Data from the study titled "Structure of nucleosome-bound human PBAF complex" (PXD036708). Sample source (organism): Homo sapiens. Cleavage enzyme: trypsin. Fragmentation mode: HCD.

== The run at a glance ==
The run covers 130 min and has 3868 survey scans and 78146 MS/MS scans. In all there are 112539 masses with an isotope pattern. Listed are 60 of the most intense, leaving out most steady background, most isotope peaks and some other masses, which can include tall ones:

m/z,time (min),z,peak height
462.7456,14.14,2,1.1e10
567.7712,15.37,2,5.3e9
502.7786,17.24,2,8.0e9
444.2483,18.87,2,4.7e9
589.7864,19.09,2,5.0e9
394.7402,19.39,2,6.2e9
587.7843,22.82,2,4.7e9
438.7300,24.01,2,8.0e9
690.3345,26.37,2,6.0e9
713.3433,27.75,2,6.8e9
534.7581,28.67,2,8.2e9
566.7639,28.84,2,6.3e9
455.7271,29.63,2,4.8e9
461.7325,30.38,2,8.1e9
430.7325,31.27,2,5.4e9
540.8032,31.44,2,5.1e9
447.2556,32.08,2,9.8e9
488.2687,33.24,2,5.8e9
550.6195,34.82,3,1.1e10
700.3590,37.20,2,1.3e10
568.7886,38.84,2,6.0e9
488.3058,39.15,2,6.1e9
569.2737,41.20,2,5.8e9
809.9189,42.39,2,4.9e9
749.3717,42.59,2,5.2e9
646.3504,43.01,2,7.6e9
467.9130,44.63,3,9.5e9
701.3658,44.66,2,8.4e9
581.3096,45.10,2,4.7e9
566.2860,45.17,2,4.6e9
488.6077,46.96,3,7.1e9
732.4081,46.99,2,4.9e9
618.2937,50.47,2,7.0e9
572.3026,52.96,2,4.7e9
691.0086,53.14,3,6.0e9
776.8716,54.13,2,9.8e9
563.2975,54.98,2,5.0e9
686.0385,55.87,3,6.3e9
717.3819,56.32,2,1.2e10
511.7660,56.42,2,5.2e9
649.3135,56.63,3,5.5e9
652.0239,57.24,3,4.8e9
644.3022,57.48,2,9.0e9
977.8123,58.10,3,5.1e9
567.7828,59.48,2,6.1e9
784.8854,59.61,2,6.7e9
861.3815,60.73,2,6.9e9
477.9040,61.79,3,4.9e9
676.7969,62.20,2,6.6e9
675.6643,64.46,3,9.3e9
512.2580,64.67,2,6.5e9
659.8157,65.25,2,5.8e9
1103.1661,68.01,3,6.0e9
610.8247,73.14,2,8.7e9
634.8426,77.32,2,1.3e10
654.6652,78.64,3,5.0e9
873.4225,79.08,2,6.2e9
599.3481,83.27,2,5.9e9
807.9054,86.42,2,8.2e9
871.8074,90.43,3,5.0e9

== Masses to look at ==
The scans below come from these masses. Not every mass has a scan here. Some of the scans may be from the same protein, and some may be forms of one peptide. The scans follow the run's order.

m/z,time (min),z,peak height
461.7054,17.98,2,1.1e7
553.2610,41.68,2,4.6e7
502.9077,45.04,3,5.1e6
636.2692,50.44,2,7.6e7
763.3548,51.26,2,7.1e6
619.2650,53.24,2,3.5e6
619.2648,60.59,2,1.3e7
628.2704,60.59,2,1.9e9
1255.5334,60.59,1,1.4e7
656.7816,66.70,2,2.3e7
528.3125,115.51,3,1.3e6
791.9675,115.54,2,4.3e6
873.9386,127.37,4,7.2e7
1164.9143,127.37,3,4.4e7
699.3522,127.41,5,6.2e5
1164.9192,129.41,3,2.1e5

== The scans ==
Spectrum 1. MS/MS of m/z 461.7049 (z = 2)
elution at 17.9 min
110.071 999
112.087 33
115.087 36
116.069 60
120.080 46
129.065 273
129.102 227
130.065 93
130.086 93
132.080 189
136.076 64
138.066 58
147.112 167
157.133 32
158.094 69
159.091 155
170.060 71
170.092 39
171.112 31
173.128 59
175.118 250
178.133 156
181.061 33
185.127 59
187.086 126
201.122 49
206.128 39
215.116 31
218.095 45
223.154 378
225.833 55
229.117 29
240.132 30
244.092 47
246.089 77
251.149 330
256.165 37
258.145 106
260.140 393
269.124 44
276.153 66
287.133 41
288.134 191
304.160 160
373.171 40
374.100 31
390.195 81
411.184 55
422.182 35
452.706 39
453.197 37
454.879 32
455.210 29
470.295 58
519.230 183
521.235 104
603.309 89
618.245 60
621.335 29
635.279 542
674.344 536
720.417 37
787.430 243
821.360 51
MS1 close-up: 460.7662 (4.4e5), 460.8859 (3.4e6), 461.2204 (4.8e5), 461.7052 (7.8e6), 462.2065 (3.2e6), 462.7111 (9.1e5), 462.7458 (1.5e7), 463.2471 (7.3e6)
Hits:
1. TWNMNEK: 0.99
Protein: SWI/SNF-related matrix-associated actin-dependent regulator of chromatin subfamily B member 1 (SMARCB1, Q12824)
Annotated peaks: y1-H2O = 129.102; y1-NH3 = 130.086; y1 = 147.112; Imm-W = 159.091; y2-H2O = 258.145; a2 = 260.140; y2 = 276.153; b2 = 288.134; y3-NH3 = 373.171; y3 = 390.195; y6^2+ = 411.184; prec-H2O^2+ = 452.706; prec-NH3^2+ = 453.197; y4 = 521.235; y5-NH3 = 618.245; y5 = 635.279; y6 = 821.360

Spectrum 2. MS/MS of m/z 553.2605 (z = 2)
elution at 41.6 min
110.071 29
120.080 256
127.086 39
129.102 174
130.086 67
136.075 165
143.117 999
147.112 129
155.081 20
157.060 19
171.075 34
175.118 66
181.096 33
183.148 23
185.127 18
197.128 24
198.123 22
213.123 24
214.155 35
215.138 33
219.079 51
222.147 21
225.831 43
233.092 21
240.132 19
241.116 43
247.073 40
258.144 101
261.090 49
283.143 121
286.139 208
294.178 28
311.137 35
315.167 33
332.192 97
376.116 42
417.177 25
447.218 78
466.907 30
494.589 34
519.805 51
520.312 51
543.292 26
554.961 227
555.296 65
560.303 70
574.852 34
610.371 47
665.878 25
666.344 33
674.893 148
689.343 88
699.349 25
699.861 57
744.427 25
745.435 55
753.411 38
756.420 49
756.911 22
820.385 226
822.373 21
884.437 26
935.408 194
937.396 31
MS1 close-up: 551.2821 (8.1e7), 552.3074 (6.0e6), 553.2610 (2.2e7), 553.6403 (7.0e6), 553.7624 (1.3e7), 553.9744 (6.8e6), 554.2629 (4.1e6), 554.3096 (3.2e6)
Hits:
1. [Carbamidomethyl]-LDMEIDGQK: 0.85
2. something else: 0.15
Protein: SWI/SNF-related matrix-associated actin-dependent regulator of chromatin subfamily B member 1 (SMARCB1, Q12824)
Annotated peaks: y1-H2O = 129.102; y1-NH3 = 130.086; a1 = 143.117; y1 = 147.112; int. DM-CO = 219.079; int. ME-CO = 233.092; int. DM = 247.073; a2 = 258.144; int. ME = 261.090; b2 = 286.139; y3-NH3 = 315.167; y3 = 332.192; int. DME = 376.116; b3 = 417.177; y4 = 447.218; y5 = 560.303; y6 = 689.343; y7 = 820.385; y8 = 935.408

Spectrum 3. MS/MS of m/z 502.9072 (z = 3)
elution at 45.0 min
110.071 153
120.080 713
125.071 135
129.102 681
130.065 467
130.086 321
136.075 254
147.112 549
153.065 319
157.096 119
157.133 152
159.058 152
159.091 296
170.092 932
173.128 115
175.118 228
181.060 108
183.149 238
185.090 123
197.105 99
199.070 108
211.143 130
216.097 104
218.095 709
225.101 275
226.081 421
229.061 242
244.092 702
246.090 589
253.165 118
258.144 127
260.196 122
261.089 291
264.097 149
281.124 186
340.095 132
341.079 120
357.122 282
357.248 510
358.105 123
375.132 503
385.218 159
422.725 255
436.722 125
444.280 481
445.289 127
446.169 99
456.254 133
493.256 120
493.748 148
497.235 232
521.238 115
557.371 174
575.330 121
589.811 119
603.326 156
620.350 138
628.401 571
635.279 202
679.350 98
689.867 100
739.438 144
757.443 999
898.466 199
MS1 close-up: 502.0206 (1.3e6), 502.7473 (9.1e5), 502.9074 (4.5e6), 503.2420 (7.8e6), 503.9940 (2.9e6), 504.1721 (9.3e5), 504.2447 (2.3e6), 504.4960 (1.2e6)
Against scan 1, this peptide measures about 584.30 Da heavier. Recurring here: that scan's y1, y4 and y5.
Hits:
1. LRDAFT[Dehydrated]WNMNEK: 0.85
2. something else: 0.15
Protein: SWI/SNF-related matrix-associated actin-dependent regulator of chromatin subfamily B member 1 (SMARCB1, Q12824)
Annotated peaks: Imm-F = 120.080; y1-H2O = 129.102; y1-NH3 = 130.086; y1 = 147.112; Imm-W = 159.091; b2-NH3 = 253.165; y2-H2O = 258.144; b3 = 385.218; b7^2+ = 436.722; b4 = 456.254; b8^2+ = 493.748; prec-NH3^3+ = 497.235; y4 = 521.238; a5 = 575.330; b5 = 603.326; y5 = 635.279

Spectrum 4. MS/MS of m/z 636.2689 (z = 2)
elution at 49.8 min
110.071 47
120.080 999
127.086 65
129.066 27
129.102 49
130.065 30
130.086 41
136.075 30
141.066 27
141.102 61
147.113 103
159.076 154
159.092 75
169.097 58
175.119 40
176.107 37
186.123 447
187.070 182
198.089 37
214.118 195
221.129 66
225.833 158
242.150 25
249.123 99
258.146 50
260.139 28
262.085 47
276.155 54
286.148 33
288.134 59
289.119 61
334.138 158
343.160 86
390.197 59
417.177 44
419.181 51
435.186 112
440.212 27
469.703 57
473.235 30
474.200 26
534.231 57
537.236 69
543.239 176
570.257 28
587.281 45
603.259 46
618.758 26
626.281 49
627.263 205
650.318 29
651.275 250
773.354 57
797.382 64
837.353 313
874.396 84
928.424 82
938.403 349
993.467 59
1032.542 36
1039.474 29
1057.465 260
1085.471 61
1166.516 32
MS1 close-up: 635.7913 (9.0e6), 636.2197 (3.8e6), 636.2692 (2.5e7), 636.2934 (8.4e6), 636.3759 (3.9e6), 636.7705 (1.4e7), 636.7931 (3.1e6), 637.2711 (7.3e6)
Relative to scan 1, this peptide measures about 349.13 Da heavier. Shared peaks include that scan's y1, y2 and y3.
Hits:
1. DAFTWNM[Oxidation]NEK: 0.99
Protein: SWI/SNF-related matrix-associated actin-dependent regulator of chromatin subfamily B member 1 (SMARCB1, Q12824)
Annotated peaks: Imm-F = 120.080; y1-H2O = 129.102; y1-NH3 = 130.086; y1 = 147.113; a2 = 159.076; Imm-W = 159.092; b2 = 187.070; int. FT-CO = 221.129; int. FT = 249.123; y2-H2O = 258.146; int. TW-CO = 260.139; int. NM[Oxidation] = 262.085; y2 = 276.155; int. TW = 288.134; b3 = 334.138; y3 = 390.197; b4-H2O = 417.177; y6^2+ = 419.181; b4 = 435.186; y7^2+ = 469.703; y4-CH4SO = 473.235; y8-H2O^2+ = 534.231; y4 = 537.236; y8^2+ = 543.239; y5-CH4SO = 587.281; b5-H2O = 603.259; prec-H2O^2+ = 627.263; y5 = 651.275; y6-CH4SO = 773.354; y6 = 837.353; y7 = 938.403; y8 = 1085.471
Likely also present: NVEMFM[Oxidation]NIEK, 2+, precursor 635.79. Ions: b2 = 214.118; b3 = 343.160; b4 = 474.200; y5 = 650.318; y6 = 797.382; y7 = 928.424; y8 = 1057.465

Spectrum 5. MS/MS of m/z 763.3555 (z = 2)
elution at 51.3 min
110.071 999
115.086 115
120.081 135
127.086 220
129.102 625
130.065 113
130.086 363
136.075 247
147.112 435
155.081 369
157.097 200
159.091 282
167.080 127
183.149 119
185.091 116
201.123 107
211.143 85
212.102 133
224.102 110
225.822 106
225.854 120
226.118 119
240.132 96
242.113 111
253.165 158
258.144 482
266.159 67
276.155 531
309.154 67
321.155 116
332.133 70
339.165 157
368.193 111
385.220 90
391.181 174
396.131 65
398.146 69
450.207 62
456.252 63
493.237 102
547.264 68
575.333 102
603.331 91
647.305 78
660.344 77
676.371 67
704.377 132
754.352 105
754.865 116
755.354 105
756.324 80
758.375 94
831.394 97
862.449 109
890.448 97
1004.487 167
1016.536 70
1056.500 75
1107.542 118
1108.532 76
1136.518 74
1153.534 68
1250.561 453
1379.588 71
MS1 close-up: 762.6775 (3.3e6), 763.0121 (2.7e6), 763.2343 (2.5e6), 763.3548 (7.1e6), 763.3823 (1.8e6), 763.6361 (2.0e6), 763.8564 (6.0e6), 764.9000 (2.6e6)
Compared with scan 3, the neutral mass is about 19.00 Da heavier. The peaks in common include that scan's b3, b4, b5 and y1.
Hits:
1. LRDAFTWNMN[Deamidated]EK: 0.99
Protein: SWI/SNF-related matrix-associated actin-dependent regulator of chromatin subfamily B member 1 (SMARCB1, Q12824)
Annotated peaks: Imm-F = 120.081; y1-H2O = 129.102; y1-NH3 = 130.086; y1 = 147.112; Imm-W = 159.091; b2-NH3 = 253.165; y2-H2O = 258.144; y2 = 276.155; b3-NH3 = 368.193; b3 = 385.220; y3 = 391.181; b4 = 456.252; b5 = 603.331; a6 = 676.371; b6 = 704.377; prec-H2O^2+ = 754.352; a7 = 862.449; b7 = 890.448; b8 = 1004.487; b10 = 1250.561; b11 = 1379.588

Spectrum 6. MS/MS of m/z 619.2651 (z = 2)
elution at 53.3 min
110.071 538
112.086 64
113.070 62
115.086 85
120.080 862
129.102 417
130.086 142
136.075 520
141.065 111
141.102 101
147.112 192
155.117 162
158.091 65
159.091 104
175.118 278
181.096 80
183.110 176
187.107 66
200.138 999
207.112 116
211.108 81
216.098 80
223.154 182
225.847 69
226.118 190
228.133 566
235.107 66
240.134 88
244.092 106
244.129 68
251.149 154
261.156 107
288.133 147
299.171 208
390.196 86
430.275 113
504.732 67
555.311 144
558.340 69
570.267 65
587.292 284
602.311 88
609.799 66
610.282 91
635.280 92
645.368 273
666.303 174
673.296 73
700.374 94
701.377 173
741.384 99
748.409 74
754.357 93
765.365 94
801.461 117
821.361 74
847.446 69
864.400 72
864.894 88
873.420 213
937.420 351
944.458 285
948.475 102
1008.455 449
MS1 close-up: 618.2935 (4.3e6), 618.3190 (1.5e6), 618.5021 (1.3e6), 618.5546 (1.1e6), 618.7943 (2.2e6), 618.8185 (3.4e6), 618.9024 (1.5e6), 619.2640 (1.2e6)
Hits:
1. D[Dehydrated]AFTWNMNEK: 0.25
2. DAFT[Dehydrated]WNMNEK: 0.15
3. something else: 0.60
Protein: SWI/SNF-related matrix-associated actin-dependent regulator of chromatin subfamily B member 1 (SMARCB1, Q12824), if the peptide is right
Annotated peaks (top candidate): Imm-F = 120.080; y1-H2O = 129.102; y1-NH3 = 130.086; a2 = 141.065; y1 = 147.112; Imm-W = 159.091; a3 = 288.133; y3 = 390.196; y5 = 635.280; y6 = 821.361

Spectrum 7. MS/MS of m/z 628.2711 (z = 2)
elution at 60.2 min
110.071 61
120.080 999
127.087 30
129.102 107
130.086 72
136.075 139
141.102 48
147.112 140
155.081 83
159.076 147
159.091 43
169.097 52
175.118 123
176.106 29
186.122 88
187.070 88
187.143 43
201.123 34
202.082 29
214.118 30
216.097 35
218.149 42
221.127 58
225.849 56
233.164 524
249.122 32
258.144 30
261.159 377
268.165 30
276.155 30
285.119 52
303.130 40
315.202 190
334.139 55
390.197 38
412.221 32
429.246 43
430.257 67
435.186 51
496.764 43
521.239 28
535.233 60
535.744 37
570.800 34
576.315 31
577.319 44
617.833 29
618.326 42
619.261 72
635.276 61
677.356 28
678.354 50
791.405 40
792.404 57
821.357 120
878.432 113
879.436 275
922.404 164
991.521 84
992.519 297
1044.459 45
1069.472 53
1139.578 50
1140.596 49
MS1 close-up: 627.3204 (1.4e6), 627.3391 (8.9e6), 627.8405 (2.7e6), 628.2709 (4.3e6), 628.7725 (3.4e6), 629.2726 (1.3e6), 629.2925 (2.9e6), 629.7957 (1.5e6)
Compared with scan 4, this peptide measures about 16.00 Da lighter. The peaks in common include that scan's b2, b3, b4, y1, y2 and y3. Moved by the same mass: that scan's y4 to 521.239, y5 to 635.276, y6 to 821.357, y7 to 922.404, y8 to 1069.472.
Hits:
1. DAFTWNMNEK: 0.99
Protein: SWI/SNF-related matrix-associated actin-dependent regulator of chromatin subfamily B member 1 (SMARCB1, Q12824)
Annotated peaks: Imm-F = 120.080; y1-H2O = 129.102; y1-NH3 = 130.086; y1 = 147.112; a2 = 159.076; Imm-W = 159.091; b2 = 187.070; y2-H2O = 258.144; y2 = 276.155; b3 = 334.139; y3 = 390.197; b4 = 435.186; y4 = 521.239; prec-H2O^2+ = 619.261; y5 = 635.276; y6 = 821.357; y7 = 922.404; y8 = 1069.472

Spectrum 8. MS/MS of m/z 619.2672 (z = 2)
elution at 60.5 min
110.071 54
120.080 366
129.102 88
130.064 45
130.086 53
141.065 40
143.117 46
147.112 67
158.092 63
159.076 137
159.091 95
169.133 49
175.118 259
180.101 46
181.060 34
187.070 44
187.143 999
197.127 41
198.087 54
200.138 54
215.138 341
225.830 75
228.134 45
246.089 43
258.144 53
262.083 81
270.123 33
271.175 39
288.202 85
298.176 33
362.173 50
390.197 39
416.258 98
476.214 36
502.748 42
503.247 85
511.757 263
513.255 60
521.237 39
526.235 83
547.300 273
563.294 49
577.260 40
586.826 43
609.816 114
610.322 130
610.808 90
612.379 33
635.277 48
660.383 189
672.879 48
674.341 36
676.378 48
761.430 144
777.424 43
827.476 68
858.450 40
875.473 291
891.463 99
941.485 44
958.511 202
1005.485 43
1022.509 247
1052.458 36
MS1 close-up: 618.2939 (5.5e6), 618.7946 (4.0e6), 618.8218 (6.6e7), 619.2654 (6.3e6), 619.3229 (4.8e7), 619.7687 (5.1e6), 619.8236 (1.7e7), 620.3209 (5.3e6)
Against scan 7, the neutral mass is about 18.01 Da lighter. The peaks in common include that scan's b2, y1, y3, y4 and y5.
Hits:
1. DAFT[Dehydrated]WNMNEK: 0.70
2. something else: 0.30
Protein: SWI/SNF-related matrix-associated actin-dependent regulator of chromatin subfamily B member 1 (SMARCB1, Q12824), if the peptide is right
Annotated peaks: Imm-F = 120.080; y1-H2O = 129.102; y1-NH3 = 130.086; y1 = 147.112; a2 = 159.076; Imm-W = 159.091; b2 = 187.070; y2-H2O = 258.144; y3 = 390.197; y4 = 521.237; y8^2+ = 526.235; y5 = 635.277

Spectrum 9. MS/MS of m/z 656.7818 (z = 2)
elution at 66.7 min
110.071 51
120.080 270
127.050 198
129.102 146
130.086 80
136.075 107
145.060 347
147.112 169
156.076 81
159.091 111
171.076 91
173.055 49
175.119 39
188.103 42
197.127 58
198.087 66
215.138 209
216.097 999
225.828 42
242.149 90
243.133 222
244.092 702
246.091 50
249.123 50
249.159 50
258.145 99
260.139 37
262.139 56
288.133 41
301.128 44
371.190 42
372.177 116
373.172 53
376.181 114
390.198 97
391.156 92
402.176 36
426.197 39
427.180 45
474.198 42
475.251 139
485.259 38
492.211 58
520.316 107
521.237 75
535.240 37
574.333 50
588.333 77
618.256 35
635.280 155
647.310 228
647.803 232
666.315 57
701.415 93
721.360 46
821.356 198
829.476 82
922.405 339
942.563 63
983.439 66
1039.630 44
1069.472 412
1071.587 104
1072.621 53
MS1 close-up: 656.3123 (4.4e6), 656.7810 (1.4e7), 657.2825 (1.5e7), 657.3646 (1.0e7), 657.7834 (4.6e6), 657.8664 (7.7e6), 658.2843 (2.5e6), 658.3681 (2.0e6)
Relative to scan 7, this peptide measures about 57.02 Da heavier. Shared peaks include scan 7's y1, y3, y4, y5, y6, y7 and y8. Shifted by that mass: that scan's b2 to 244.092, b3 to 391.156, b4 to 492.211.
Hits:
1. [Carbamidomethyl]-DAFTWNMNEK: 0.80
2. D[Carbamidomethyl]AFTWNMNEK: 0.05
Protein: SWI/SNF-related matrix-associated actin-dependent regulator of chromatin subfamily B member 1 (SMARCB1, Q12824)
Annotated peaks (top candidate): Imm-F = 120.080; y1-H2O = 129.102; y1-NH3 = 130.086; a1 = 145.060; y1 = 147.112; Imm-W = 159.091; b1 = 173.055; a2 = 216.097; b2 = 244.092; int. NM = 246.091; int. FT = 249.123; y2-H2O = 258.145; int. TW-CO = 260.139; int. TW = 288.133; int. WN = 301.128; y3-NH3 = 373.172; y3 = 390.198; b3 = 391.156; y6-H2O^2+ = 402.176; b4-H2O = 474.198; b4 = 492.211; y4 = 521.237; y8^2+ = 535.240; y5-NH3 = 618.256; y5 = 635.280; y6 = 821.356; y7 = 922.405; y8 = 1069.472

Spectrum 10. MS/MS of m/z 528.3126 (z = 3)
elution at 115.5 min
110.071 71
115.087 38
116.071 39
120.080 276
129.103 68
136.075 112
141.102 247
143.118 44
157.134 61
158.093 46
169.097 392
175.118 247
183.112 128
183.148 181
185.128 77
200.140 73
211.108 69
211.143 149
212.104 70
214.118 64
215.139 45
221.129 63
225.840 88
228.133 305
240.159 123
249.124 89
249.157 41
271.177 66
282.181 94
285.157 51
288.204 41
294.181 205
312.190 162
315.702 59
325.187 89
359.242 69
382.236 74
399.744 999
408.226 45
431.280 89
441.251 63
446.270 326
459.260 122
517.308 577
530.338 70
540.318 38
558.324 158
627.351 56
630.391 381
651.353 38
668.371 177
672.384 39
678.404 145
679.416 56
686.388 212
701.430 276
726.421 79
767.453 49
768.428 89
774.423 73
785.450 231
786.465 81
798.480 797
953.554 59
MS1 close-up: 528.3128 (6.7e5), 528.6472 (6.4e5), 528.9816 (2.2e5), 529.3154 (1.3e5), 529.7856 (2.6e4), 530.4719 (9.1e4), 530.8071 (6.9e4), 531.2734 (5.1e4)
Hits:
1. LNPLTFVPAIASAIR: 0.99
Protein: SWI/SNF-related matrix-associated actin-dependent regulator of chromatin subfamily B member 1 (SMARCB1, Q12824)
Annotated peaks: Imm-F = 120.080; int. PA-CO = 141.102; int. AI-CO = 157.134; y1-NH3 = 158.093; int. PA = 169.097; y1 = 175.118; int. PL-CO = 183.148; int. AI = 185.128; a2 = 200.140; b2-NH3 = 211.108; int. PL = 211.143; int. NP = 212.104; int. LT = 215.139; int. TF-CO = 221.129; b2 = 228.133; int. TF = 249.124; y2-NH3 = 271.177; int. PAI = 282.181; y2 = 288.204; int. PLT-H2O = 294.181; int. PLT = 312.190; y6^2+ = 315.702; b3 = 325.187; y3 = 359.242; y8^2+ = 399.744; y4 = 446.270; int. PLTF = 459.260; y5 = 517.308; int. PLTFV = 558.324; y6 = 630.391; b6-H2O = 668.371; y13^2+ = 678.404; b6 = 686.388; y7 = 701.430; y14-H2O^2+ = 726.421; b7-H2O = 767.453; b7-NH3 = 768.428; b7 = 785.450; y8 = 798.480; b9 = 953.554

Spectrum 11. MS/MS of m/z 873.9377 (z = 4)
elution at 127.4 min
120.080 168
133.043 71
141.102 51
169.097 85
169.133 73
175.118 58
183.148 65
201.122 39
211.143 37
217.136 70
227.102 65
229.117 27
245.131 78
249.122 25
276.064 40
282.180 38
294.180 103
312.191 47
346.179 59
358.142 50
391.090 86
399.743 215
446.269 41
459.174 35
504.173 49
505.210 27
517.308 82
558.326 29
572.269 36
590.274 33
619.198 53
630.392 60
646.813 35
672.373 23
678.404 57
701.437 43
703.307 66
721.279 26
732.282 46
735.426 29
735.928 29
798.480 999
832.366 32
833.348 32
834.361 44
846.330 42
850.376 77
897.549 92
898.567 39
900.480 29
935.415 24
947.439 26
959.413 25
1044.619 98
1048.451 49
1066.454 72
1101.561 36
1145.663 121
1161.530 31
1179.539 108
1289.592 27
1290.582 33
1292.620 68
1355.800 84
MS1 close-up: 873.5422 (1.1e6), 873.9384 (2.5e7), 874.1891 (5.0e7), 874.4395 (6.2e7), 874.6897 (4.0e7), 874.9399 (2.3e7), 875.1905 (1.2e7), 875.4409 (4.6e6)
Compared with scan 10, the neutral mass is about 1909.81 Da heavier. Recurring here: that scan's y1, y4, y5, y6, y8, y8^2+ and y13^2+.
Hits:
1. LMTPEMFSEILC[Carbamidomethyl]DDLDLNPLTFVPAIASAIR: 0.99
Protein: SWI/SNF-related matrix-associated actin-dependent regulator of chromatin subfamily B member 1 (SMARCB1, Q12824)
Annotated peaks: Imm-F = 120.080; Imm-C(cam) = 133.043; int. PA-CO = 141.102; int. PA = 169.097; y1 = 175.118; int. PL-CO = 183.148; int. DL-CO = 201.122; int. PL = 211.143; a2 = 217.136; int. PE = 227.102; int. DL = 229.117; b2 = 245.131; int. TF = 249.122; int. C[Carbamidomethyl]D = 276.064; int. PAI = 282.180; int. PLT-H2O = 294.180; int. PLT = 312.191; b3 = 346.179; int. PEM = 358.142; int. C[Carbamidomethyl]DD = 391.090; y8^2+ = 399.743; y4 = 446.269; int. DDLD = 459.174; int. LC[Carbamidomethyl]DD = 504.173; int. PEMF = 505.210; y5 = 517.308; int. PLTFV = 558.326; b5 = 572.269; y6 = 630.392; y13^2+ = 678.404; b6 = 703.307; int. PEMFSE = 721.279; y14^2+ = 735.426; y14^2+ M+1 = 735.928; y8 = 798.480; b7-H2O = 832.366; b7 = 850.376; y9 = 897.549; y10 = 1044.619; b9-H2O = 1048.451; b9 = 1066.454; y11 = 1145.663; b10-H2O = 1161.530; b10 = 1179.539; b11 = 1292.620; y13 = 1355.800

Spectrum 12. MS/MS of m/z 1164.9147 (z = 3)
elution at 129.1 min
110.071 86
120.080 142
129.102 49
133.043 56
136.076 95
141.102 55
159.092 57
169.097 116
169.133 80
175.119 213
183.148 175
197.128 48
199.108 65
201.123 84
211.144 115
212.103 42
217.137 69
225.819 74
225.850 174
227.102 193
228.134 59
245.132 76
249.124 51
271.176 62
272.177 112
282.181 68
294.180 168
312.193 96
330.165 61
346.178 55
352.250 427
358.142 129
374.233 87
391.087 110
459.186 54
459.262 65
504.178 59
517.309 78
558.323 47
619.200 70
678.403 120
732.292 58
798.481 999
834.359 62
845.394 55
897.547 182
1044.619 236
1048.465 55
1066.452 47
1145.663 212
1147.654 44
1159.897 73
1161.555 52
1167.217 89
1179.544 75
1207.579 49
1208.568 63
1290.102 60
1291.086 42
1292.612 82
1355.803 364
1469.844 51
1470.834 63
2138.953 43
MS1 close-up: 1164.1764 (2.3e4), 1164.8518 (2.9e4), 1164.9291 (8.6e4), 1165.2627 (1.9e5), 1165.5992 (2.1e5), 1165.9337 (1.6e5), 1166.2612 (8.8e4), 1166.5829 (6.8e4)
Same neutral mass as scan 11, in a different charge state, but 2 min later. Shared peaks include that scan's y1, y5, y8, y9, y10, y11, y13 and y13^2+.
Hits:
1. LMTPEMFSEILC[Carbamidomethyl]DDLDLNPLTFVPAIASAIR: 0.90
Protein: SWI/SNF-related matrix-associated actin-dependent regulator of chromatin subfamily B member 1 (SMARCB1, Q12824)
Annotated peaks: Imm-F = 120.080; Imm-C(cam) = 133.043; int. PA-CO = 141.102; int. PA = 169.097; int. VP-CO = 169.133; y1 = 175.119; int. PL-CO = 183.148; int. VP = 197.128; int. TP = 199.108; int. PL = 211.144; int. NP = 212.103; a2 = 217.137; int. PE = 227.102; int. LN = 228.134; b2 = 245.132; int. TF = 249.124; y2-NH3 = 271.176; int. PAI = 282.181; int. PLT-H2O = 294.180; int. PLT = 312.193; int. SEI = 330.165; b3 = 346.178; int. PEM = 358.142; int. MTPE = 459.186; int. PLTF = 459.262; int. LC[Carbamidomethyl]DD = 504.178; y5 = 517.309; y13^2+ = 678.403; y8 = 798.481; y9 = 897.547; y10 = 1044.619; b9 = 1066.452; y11 = 1145.663; b10 = 1179.544; b11 = 1292.612; y13 = 1355.803; y14 = 1469.844

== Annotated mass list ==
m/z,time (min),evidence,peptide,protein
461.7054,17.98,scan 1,TWNMNEK,SMARCB1
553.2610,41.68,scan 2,[Carbamidomethyl]-LDMEIDGQK,SMARCB1
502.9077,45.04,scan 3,LRDAFT[Dehydrated]WNMNEK,SMARCB1
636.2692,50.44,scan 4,DAFTWNM[Oxidation]NEK,SMARCB1
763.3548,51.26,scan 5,LRDAFTWNMN[Deamidated]EK,SMARCB1
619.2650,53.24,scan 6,D[Dehydrated]AFTWNMNEK (only a guess),"SMARCB1, if the peptide is right"
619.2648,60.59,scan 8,DAFT[Dehydrated]WNMNEK (uncertain),"SMARCB1, if the peptide is right"
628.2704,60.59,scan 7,DAFTWNMNEK,SMARCB1
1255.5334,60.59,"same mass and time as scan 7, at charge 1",DAFTWNMNEK,SMARCB1
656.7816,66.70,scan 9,[Carbamidomethyl]-DAFTWNMNEK (site uncertain),SMARCB1
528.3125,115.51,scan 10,LNPLTFVPAIASAIR,SMARCB1
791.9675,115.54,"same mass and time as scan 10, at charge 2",LNPLTFVPAIASAIR,SMARCB1
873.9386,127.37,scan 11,LMTPEMFSEILC[Carbamidomethyl]DDLDLNPLTFVPAIASAIR,SMARCB1
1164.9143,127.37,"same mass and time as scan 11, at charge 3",LMTPEMFSEILC[Carbamidomethyl]DDLDLNPLTFVPAIASAIR,SMARCB1
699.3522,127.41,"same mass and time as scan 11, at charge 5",LMTPEMFSEILC[Carbamidomethyl]DDLDLNPLTFVPAIASAIR,SMARCB1
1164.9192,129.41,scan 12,LMTPEMFSEILC[Carbamidomethyl]DDLDLNPLTFVPAIASAIR,SMARCB1

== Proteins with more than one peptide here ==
- Scans 1, 2, 3, 4, 5, 7, 9, 10, 11 and 12: 6 peptides of SWI/SNF-related matrix-associated actin-dependent regulator of chromatin subfamily B member 1 (SMARCB1, Q12824). These scans cover residues 191-242 of its 385 residues. Scans 6 and 8 may belong here too.